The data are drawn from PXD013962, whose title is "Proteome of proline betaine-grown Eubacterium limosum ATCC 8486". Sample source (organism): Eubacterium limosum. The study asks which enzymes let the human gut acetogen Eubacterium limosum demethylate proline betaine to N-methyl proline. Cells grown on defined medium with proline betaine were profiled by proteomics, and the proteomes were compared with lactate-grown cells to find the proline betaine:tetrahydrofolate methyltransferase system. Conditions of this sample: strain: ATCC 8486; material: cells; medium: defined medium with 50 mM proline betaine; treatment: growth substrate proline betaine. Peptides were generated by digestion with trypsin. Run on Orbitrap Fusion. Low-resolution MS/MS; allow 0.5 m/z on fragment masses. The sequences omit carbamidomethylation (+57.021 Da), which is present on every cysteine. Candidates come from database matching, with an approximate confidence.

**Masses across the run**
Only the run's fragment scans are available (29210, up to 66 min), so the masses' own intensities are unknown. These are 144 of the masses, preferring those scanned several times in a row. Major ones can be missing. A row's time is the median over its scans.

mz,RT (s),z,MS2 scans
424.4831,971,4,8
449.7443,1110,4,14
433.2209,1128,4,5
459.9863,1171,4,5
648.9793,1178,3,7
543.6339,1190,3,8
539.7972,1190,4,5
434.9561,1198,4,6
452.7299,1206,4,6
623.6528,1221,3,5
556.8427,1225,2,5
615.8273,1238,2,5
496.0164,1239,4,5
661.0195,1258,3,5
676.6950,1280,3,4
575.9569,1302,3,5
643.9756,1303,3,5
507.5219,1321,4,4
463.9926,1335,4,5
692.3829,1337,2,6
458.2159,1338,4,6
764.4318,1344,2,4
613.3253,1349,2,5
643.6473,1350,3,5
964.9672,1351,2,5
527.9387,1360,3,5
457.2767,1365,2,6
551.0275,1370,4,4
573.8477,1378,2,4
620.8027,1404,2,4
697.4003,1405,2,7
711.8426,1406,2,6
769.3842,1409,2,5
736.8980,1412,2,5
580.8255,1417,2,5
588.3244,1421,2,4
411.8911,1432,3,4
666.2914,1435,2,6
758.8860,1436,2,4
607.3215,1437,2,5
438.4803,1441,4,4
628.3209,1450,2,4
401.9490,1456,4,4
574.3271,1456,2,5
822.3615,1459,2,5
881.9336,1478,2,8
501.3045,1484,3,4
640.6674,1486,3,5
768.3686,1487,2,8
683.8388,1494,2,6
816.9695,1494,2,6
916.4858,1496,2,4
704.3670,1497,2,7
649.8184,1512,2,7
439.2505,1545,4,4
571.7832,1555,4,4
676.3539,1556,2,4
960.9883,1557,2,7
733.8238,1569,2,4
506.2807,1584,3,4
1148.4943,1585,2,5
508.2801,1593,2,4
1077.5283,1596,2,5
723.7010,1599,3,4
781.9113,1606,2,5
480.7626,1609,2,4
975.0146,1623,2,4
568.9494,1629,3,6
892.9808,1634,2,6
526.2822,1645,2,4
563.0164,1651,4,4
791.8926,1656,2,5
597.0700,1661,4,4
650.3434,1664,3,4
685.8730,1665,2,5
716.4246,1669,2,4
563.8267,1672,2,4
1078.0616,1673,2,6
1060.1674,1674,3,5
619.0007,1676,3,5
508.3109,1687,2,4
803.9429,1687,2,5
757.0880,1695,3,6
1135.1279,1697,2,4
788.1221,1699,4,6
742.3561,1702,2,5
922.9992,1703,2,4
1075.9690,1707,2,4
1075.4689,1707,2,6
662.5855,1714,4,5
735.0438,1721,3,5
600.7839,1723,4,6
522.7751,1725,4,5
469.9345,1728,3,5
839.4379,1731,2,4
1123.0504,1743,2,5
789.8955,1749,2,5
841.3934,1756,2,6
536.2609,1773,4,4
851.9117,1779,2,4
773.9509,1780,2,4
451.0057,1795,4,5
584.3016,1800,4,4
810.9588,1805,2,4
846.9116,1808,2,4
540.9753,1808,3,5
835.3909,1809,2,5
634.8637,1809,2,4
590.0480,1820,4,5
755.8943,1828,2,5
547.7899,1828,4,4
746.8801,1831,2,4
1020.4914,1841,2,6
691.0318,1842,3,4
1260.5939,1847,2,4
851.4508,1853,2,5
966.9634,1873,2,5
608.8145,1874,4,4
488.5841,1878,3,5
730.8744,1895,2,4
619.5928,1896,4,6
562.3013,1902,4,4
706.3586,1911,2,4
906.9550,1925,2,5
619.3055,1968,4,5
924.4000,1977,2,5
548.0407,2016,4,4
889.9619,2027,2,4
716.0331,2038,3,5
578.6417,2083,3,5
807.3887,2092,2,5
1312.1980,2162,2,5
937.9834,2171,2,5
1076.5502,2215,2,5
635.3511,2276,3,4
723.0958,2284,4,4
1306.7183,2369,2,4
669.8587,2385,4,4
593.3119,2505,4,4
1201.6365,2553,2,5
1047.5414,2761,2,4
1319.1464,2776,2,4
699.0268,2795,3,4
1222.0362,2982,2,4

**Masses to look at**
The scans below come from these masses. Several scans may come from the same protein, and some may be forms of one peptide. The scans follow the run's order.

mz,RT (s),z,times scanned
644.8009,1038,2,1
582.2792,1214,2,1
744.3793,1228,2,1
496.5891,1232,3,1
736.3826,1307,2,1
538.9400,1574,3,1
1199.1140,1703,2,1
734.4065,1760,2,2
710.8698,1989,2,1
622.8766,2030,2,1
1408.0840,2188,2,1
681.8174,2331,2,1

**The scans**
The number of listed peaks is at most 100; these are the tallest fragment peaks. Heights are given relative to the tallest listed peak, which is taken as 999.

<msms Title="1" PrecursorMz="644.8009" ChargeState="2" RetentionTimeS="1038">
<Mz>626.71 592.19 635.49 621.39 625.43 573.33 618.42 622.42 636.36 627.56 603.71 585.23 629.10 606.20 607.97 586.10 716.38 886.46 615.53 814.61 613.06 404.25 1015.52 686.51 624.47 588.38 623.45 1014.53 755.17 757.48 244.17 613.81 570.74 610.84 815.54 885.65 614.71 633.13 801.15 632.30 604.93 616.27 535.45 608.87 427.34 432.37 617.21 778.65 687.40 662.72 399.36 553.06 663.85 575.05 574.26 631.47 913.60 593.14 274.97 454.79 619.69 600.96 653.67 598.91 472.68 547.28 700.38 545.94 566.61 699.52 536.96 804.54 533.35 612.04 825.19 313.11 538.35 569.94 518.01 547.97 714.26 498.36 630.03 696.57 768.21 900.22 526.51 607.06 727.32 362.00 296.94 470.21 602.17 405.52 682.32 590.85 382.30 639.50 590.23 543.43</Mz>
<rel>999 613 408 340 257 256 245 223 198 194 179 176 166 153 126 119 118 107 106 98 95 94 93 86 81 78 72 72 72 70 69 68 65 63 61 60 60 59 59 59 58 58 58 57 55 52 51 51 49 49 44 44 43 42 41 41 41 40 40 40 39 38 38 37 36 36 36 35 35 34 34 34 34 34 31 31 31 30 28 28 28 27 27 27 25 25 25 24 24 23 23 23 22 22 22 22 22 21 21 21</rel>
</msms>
Match: NCEAGAISQNPK (confidence 0.99)
Source protein: (4Fe-4S)-binding protein (B2M23_08025, A0AAC9QTM9)
Fragment matches:
404.25  b(3)
573.33  y(5)
574.26  y(5) iso1
585.23  b(6)-H2O
635.49  p-H2O++
686.51  y(6)
687.40  y(6) iso1
716.38  b(7)
757.48  y(7)
814.61  y(8)
815.54  y(8) iso1
885.65  y(9)

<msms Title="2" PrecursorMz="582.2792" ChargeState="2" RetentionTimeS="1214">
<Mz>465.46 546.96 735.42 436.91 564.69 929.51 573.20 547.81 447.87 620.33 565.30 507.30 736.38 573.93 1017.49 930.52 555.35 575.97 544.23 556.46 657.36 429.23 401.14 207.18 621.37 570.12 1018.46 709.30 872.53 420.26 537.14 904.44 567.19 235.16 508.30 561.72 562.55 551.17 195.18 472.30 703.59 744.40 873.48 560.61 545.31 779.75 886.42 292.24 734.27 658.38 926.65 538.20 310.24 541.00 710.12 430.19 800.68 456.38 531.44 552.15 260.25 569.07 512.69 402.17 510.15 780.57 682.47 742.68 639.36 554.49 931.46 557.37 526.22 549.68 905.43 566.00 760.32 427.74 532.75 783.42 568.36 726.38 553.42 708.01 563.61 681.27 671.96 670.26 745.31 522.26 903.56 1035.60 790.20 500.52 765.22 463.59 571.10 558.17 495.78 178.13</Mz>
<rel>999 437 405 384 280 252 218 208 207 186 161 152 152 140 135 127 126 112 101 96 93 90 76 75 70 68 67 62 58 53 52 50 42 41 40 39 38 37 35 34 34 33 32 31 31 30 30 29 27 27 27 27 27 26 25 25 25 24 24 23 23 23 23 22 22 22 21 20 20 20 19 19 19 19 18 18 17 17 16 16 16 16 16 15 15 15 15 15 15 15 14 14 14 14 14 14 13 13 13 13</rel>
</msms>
Match: AYGHDLSCIK (confidence 0.99)
Source protein: (4Fe-4S)-binding protein (B2M23_08025, A0AAC9QTM9)
Fragment matches:
207.18  a(2)
235.16  b(2)
260.25  y(2)
292.24  b(3)
401.14  a(4)
420.26  y(3)
429.23  b(4)
430.19  b(4) iso1
436.91  y(7)++
465.46  y(8)++
507.30  y(4)
508.30  y(4) iso1
544.23  b(5)
545.31  b(5) iso1
546.96  y(9)++
573.20  p-H2O++
620.33  y(5)
621.37  y(5) iso1
657.36  b(6)
658.38  b(6) iso1
735.42  y(6)
736.38  y(6) iso1
744.40  b(7)
745.31  b(7) iso1
872.53  y(7)
873.48  y(7) iso1
886.42  b(8)-H2O
904.44  b(8)
905.43  b(8) iso1
929.51  y(8)
930.52  y(8) iso1
1017.49  b(9)
1018.46  b(9) iso1

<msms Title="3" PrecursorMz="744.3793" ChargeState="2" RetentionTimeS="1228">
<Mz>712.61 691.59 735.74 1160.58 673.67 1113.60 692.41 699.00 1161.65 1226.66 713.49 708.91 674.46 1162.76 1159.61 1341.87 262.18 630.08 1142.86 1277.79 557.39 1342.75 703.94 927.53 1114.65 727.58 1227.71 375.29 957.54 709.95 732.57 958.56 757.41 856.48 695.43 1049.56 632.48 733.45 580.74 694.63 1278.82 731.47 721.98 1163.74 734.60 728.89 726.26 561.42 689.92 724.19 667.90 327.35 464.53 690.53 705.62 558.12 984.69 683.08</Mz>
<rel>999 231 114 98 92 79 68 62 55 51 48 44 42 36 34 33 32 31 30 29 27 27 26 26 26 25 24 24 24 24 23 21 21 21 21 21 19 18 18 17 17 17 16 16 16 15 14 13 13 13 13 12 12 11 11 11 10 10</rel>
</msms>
Match: M[+15.9949]AGVRPEVAGEIDK (confidence 0.90)
Source protein: DUF8180 domain-containing protein (B2M23_08430, A0AAC9QTW2)
Fragment matches:
262.18  y(2)
735.74  p-H2O++
757.41  b(7)
856.48  b(8)
927.53  b(9)
957.54  y(9)
1226.66  b(12)
1227.71  b(12) iso1

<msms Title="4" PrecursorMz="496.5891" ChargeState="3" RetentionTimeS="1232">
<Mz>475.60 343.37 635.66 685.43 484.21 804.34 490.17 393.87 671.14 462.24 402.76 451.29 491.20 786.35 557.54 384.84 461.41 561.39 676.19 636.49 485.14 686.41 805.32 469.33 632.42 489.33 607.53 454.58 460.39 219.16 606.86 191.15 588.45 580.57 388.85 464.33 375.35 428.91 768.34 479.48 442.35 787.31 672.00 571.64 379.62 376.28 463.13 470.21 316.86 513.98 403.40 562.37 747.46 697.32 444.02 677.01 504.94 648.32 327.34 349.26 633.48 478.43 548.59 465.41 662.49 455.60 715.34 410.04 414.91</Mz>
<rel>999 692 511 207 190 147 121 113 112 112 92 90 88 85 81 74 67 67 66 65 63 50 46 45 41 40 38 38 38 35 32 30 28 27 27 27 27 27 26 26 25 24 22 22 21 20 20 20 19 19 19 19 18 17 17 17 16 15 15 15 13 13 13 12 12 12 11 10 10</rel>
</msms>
Match: M[+15.9949]AGVRPEVAGEIDK (confidence 0.99)
Source protein: DUF8180 domain-containing protein (B2M23_08430, A0AAC9QTW2)
Fragment matches:
191.15  a(2)
219.16  b(2)
428.91  b(8)++
464.33  b(9)++
479.48  y(9)++
484.21  b(10)-NH3++ or b(10)-H2O++
557.54  y(10)++ or b(11)++
561.39  y(5)
562.37  y(5) iso1
606.86  y(11)++
632.42  y(6)
633.48  y(6) iso1
635.66  y(12)++
671.14  y(13)++ or b(13)++

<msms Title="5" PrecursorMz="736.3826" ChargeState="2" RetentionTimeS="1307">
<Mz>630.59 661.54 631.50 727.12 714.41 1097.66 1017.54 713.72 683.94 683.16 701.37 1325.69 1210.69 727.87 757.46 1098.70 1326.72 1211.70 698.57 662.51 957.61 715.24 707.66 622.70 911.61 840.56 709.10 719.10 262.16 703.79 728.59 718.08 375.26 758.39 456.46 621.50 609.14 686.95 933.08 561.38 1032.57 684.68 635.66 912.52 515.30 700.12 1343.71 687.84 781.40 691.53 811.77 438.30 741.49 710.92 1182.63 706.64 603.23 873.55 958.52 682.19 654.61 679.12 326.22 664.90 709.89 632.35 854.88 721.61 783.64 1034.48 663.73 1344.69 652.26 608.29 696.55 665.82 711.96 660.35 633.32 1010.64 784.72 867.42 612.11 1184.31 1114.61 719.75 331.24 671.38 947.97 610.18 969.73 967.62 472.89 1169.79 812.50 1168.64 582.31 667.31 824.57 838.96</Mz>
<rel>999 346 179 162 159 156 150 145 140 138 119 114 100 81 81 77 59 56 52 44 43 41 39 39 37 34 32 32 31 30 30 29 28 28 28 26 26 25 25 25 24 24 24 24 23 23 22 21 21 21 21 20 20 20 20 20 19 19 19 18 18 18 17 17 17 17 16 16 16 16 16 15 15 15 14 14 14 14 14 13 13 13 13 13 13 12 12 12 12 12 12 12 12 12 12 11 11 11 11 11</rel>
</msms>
Compared with scan 3, this peptide measures about 15.99 Da lighter. Recurring here: that scan's y(2) and y(9). Shifted by that mass: that scan's b(7) to 741.49, b(8) to 840.56, b(9) to 911.61, b(12) to 1210.69.
Match: MAGVRPEVAGEIDK (confidence 0.99)
Source protein: DUF8180 domain-containing protein (B2M23_08430, A0AAC9QTW2)
Fragment matches:
262.16  y(2)
375.26  y(3)
515.30  b(5)
561.38  y(5)
714.41  y(7)-NH3
715.24  y(7)-NH3 iso1
741.49  b(7)
840.56  b(8)
911.61  b(9)
912.52  b(9) iso1
957.61  y(9)
958.52  y(9) iso1
1097.66  b(11)
1098.70  b(11) iso1
1210.69  b(12)
1211.70  b(12) iso1
1325.69  b(13)
1326.72  b(13) iso1

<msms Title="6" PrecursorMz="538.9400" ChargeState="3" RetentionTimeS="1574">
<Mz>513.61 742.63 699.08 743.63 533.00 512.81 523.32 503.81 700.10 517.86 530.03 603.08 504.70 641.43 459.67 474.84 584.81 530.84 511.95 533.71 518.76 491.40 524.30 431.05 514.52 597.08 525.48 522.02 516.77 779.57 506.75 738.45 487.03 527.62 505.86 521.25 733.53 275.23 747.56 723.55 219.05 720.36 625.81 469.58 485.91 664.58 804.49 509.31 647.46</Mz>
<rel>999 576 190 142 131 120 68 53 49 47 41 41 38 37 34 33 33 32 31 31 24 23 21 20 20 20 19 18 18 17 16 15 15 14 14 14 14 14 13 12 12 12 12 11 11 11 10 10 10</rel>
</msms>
Match: MSDLYLLSSTNDKK (confidence 0.99)
Source protein: MurR/RpiR family transcriptional regulator (B2M23_03350, A0AAC9QS00)
Fragment matches:
533.00  p-H2O+++
584.81  y(10)++
641.43  y(11)++
699.08  y(12)++
742.63  y(13)++

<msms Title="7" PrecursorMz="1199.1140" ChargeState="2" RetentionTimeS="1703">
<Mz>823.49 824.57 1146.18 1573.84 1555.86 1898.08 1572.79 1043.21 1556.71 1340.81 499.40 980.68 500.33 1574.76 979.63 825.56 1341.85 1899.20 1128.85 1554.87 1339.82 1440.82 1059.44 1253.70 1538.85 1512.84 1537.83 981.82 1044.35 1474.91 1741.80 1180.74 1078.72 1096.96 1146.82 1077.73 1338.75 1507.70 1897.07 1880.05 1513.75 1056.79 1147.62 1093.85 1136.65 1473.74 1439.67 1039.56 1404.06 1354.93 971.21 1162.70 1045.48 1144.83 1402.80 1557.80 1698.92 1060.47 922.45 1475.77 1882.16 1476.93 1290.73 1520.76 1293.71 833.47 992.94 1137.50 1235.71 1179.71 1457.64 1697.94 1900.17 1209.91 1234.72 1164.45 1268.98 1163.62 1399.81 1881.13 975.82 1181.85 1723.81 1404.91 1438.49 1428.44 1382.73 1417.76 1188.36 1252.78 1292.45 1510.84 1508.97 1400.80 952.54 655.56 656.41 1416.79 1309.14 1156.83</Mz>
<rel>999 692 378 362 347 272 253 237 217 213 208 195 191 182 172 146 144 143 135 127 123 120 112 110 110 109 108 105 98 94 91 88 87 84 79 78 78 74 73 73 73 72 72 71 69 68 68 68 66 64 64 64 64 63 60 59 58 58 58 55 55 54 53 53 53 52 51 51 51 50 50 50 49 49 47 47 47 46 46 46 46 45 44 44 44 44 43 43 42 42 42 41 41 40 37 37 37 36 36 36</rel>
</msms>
Match: unidentified

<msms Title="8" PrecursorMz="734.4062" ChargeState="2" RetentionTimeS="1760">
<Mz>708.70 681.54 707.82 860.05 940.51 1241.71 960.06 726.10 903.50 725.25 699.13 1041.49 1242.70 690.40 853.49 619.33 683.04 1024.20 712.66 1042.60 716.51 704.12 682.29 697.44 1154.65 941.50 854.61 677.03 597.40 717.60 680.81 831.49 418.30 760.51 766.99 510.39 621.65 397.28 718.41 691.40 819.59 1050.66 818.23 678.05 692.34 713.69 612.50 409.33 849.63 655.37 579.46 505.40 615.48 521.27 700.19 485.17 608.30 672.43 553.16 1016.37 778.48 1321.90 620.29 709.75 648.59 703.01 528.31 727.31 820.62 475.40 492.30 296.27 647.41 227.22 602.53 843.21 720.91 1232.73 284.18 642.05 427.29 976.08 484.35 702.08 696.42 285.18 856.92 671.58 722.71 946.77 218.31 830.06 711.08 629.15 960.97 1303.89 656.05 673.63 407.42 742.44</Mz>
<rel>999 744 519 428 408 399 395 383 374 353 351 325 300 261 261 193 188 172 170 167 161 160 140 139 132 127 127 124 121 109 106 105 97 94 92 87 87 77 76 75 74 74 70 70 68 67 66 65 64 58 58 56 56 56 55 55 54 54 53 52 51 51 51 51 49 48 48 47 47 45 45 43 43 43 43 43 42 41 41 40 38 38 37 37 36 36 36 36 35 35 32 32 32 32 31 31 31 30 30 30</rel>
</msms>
Match: IISLTSYANSSLAK (confidence 0.99)
Source protein: MurR/RpiR family transcriptional regulator (B2M23_03350, A0AAC9QS00)
Fragment matches:
218.31  y(2)
227.22  b(2)
296.27  b(3)-H2O
409.33  b(4)-H2O
418.30  y(4)
427.29  b(4)
505.40  y(5)
510.39  b(5)-H2O
521.27  y(10)++
528.31  b(5)
597.40  b(6)-H2O
615.48  b(6)
619.33  y(6)
620.29  y(6) iso1
621.65  y(12)++
672.43  y(7)-H2O
690.40  y(7)
691.40  y(7) iso1
725.25  p-H2O++
760.51  b(7)-H2O
778.48  b(7)
831.49  b(8)-H2O
849.63  b(8)
853.49  y(8)
854.61  y(8) iso1
940.51  y(9)
941.50  y(9) iso1
1041.49  y(10)
1042.60  y(10) iso1
1050.66  b(10)
1154.65  y(11)
1232.73  b(12)-H2O
1241.71  y(12)
1242.70  y(12) iso1

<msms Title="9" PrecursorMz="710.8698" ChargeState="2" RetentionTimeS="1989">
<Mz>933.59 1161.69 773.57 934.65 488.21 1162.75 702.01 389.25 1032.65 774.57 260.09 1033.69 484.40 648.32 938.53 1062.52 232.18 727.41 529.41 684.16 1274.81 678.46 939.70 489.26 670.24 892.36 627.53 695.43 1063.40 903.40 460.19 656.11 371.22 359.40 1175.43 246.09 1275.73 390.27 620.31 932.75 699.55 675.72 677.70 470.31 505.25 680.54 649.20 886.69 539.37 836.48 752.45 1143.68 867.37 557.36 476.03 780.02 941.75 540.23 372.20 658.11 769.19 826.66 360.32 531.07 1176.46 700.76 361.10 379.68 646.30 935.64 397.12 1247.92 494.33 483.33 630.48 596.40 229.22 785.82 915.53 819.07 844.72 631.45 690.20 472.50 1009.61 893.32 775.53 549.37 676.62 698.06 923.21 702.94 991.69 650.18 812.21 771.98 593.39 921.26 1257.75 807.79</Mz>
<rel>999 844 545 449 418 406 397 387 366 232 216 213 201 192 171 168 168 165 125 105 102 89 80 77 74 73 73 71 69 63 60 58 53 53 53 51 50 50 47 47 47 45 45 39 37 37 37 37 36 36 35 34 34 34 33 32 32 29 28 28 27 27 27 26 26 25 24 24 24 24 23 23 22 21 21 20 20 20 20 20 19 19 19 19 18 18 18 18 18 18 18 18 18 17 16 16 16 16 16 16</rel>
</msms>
Match: CVEVCPFGLIVK (confidence 0.99)
Source protein: (4Fe-4S)-binding protein (B2M23_08025, A0AAC9QTM9)
Fragment matches:
229.22  y(2)-NH3
232.18  a(2)
246.09  y(2)
260.09  b(2)
359.40  y(3)
371.22  b(3)-H2O
389.25  b(3)
390.27  b(3) iso1
460.19  a(4)
470.31  b(4)-H2O
488.21  b(4)
489.26  b(4) iso1
529.41  y(5)
620.31  a(5)
648.32  b(5)
649.20  b(5) iso1
702.01  p-H2O++
727.41  b(6)-H2O
773.57  y(7)
774.57  y(7) iso1
892.36  b(7)
893.32  b(7) iso1
915.53  y(8)-H2O
933.59  y(8)
934.65  y(8) iso1
1032.65  y(9)
1033.69  y(9) iso1
1062.52  b(9)
1063.40  b(9) iso1
1143.68  y(10)-H2O
1161.69  y(10)
1162.75  y(10) iso1
1274.81  b(11)
1275.73  b(11) iso1

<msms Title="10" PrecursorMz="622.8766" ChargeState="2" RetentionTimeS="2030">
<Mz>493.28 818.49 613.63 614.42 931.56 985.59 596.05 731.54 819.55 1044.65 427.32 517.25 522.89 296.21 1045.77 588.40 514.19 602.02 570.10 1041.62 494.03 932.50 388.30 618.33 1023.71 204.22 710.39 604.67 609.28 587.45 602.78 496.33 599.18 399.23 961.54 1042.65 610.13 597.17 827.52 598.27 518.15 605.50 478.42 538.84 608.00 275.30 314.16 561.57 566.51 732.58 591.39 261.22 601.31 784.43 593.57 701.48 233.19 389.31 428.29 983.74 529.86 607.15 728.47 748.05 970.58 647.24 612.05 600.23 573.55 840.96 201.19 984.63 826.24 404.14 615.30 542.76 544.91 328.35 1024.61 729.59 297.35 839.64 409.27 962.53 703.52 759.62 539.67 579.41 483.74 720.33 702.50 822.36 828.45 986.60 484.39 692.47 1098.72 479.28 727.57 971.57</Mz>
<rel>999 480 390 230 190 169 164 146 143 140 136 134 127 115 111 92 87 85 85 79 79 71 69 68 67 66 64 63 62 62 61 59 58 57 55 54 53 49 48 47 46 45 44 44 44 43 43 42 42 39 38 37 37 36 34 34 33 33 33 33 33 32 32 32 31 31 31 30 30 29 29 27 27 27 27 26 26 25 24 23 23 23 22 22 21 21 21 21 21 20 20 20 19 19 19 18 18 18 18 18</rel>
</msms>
Match: VTLLSITELAGK (confidence 0.99)
Source protein: MurR/RpiR family transcriptional regulator (B2M23_03350, A0AAC9QS00)
Fragment matches:
201.19  b(2)
204.22  y(2)
275.30  y(3)
296.21  b(3)-H2O
314.16  b(3)
388.30  y(4)
409.27  b(4)-H2O
427.32  b(4)
428.29  b(4) iso1
496.33  b(5)-H2O
514.19  b(5)
517.25  y(5)
518.15  y(5) iso1
522.89  y(10)++
601.31  y(6)-NH3
613.63  p-H2O++
618.33  y(6)
710.39  b(7)-H2O
728.47  b(7)
731.54  y(7)
732.58  y(7) iso1
818.49  y(8)
819.55  y(8) iso1
931.56  y(9)
932.50  y(9) iso1
970.58  b(9)
971.57  b(9) iso1
1023.71  b(10)-H2O
1024.61  b(10)-H2O iso1
1041.62  b(10)
1042.65  b(10) iso1
1044.65  y(10)
1045.77  y(10) iso1
1098.72  b(11)

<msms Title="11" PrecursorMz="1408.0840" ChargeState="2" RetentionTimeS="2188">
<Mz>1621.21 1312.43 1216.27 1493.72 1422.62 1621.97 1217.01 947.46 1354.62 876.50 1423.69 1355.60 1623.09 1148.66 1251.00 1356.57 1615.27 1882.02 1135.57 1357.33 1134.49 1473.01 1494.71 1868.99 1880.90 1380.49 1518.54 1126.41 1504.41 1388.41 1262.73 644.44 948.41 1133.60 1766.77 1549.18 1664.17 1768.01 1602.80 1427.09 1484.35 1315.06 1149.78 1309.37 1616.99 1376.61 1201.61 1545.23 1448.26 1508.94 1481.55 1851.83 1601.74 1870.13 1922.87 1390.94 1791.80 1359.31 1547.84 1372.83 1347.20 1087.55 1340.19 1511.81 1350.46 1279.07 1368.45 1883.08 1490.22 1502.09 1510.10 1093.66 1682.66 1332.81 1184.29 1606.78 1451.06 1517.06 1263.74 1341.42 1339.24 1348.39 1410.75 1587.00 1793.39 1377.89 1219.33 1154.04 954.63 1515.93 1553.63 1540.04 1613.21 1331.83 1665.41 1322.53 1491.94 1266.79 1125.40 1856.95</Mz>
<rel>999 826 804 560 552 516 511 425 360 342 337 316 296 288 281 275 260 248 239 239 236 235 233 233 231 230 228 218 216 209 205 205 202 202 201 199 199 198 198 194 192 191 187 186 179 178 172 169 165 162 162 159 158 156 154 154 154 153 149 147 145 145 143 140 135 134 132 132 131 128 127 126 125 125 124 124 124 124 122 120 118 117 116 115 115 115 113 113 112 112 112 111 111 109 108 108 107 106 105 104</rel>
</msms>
Match: VTDQSLCMNCLACEWACSTAFYK (confidence 0.99)
Source protein: (4Fe-4S)-binding protein (B2M23_08025, A0AAC9QTM9)
Fragment matches:
644.44  b(6)
876.50  y(7)
947.46  y(8)
948.41  y(8) iso1
1133.60  y(9)
1262.73  y(10)
1263.74  y(10) iso1
1376.61  b(12)-NH3
1422.62  y(11)
1423.69  y(11) iso1
1493.72  y(12)
1494.71  y(12) iso1
1553.63  b(13)
1606.78  y(13)
1682.66  b(14)
1766.77  y(14)
1851.83  b(15)-NH3
1880.90  y(15)
1882.02  y(15) iso1
1922.87  b(16)-NH3

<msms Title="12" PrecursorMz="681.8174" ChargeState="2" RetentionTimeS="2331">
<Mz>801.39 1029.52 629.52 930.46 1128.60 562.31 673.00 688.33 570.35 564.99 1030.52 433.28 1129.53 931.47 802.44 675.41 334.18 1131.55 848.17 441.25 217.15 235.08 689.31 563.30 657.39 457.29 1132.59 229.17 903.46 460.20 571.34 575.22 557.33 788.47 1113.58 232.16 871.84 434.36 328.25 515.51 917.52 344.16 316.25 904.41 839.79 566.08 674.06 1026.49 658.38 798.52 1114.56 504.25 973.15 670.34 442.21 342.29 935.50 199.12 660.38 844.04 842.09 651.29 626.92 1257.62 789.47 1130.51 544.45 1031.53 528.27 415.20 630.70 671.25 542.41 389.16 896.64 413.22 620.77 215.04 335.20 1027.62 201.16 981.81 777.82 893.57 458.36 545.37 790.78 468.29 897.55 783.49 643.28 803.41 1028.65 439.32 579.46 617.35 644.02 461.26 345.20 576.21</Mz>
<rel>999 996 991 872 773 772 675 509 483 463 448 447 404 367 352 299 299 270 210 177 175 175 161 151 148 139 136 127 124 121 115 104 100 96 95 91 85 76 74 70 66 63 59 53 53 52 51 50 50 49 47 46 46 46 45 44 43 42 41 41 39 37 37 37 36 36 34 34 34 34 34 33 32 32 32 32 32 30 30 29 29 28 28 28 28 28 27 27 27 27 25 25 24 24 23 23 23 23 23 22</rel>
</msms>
Match: ACPMDILEVVES (confidence 0.99)
Source protein: (4Fe-4S)-binding protein (B2M23_08025, A0AAC9QTM9)
Fragment matches:
217.15  y(2)-H2O
232.16  b(2)
235.08  y(2)
316.25  y(3)-H2O
334.18  y(3)
433.28  y(4)
434.36  y(4) iso1
460.20  b(4)
461.26  b(4) iso1
562.31  y(5)
563.30  y(5) iso1
575.22  b(5)
576.21  b(5) iso1
657.39  y(6)-H2O
658.38  y(6)-H2O iso1
670.34  b(6)-H2O
673.00  p-H2O++
675.41  y(6)
688.33  b(6)
689.31  b(6) iso1
783.49  b(7)-H2O
788.47  y(7)
789.47  y(7) iso1
801.39  b(7)
802.44  b(7) iso1
903.46  y(8)
904.41  y(8) iso1
930.46  b(8)
931.47  b(8) iso1
1029.52  b(9)
1030.52  b(9) iso1
1113.58  y(10)-H2O
1114.56  y(10)-H2O iso1
1128.60  b(10)
1129.53  b(10) iso1
1131.55  y(10)
1132.59  y(10) iso1
1257.62  b(11)

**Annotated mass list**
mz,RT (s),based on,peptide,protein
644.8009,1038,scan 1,NCEAGAISQNPK,(4Fe-4S)-binding protein (A0AAC9QTM9)
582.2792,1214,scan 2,AYGHDLSCIK,(4Fe-4S)-binding protein (A0AAC9QTM9)
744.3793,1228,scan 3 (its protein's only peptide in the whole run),M[+15.9949]AGVRPEVAGEIDK,DUF8180 domain-containing protein (A0AAC9QTW2) (rests on one peptide)
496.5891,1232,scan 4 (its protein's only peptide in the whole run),M[+15.9949]AGVRPEVAGEIDK,DUF8180 domain-containing protein (A0AAC9QTW2) (rests on one peptide)
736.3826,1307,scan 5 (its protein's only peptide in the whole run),MAGVRPEVAGEIDK,DUF8180 domain-containing protein (A0AAC9QTW2) (rests on one peptide)
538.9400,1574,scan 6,MSDLYLLSSTNDKK,MurR/RpiR family transcriptional regulator (A0AAC9QS00)
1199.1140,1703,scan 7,no label,-
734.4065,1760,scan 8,IISLTSYANSSLAK,MurR/RpiR family transcriptional regulator (A0AAC9QS00)
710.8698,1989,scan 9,CVEVCPFGLIVK,(4Fe-4S)-binding protein (A0AAC9QTM9)
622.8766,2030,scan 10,VTLLSITELAGK,MurR/RpiR family transcriptional regulator (A0AAC9QS00)
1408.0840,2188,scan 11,VTDQSLCMNCLACEWACSTAFYK,(4Fe-4S)-binding protein (A0AAC9QTM9)
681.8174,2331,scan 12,ACPMDILEVVES,(4Fe-4S)-binding protein (A0AAC9QTM9)

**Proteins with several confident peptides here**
- Scans 1, 2, 9, 11 and 12: 5 peptides of (4Fe-4S)-binding protein (B2M23_08025, A0AAC9QTM9). These scans cover residues 6-28, 31-40, 63-74, 90-101 and 120-131 of its 131 residues.
- Scans 6, 8 and 10: 3 peptides of MurR/RpiR family transcriptional regulator (B2M23_03350, A0AAC9QS00). These scans cover residues 39-50 and 213-240 of its 287 residues.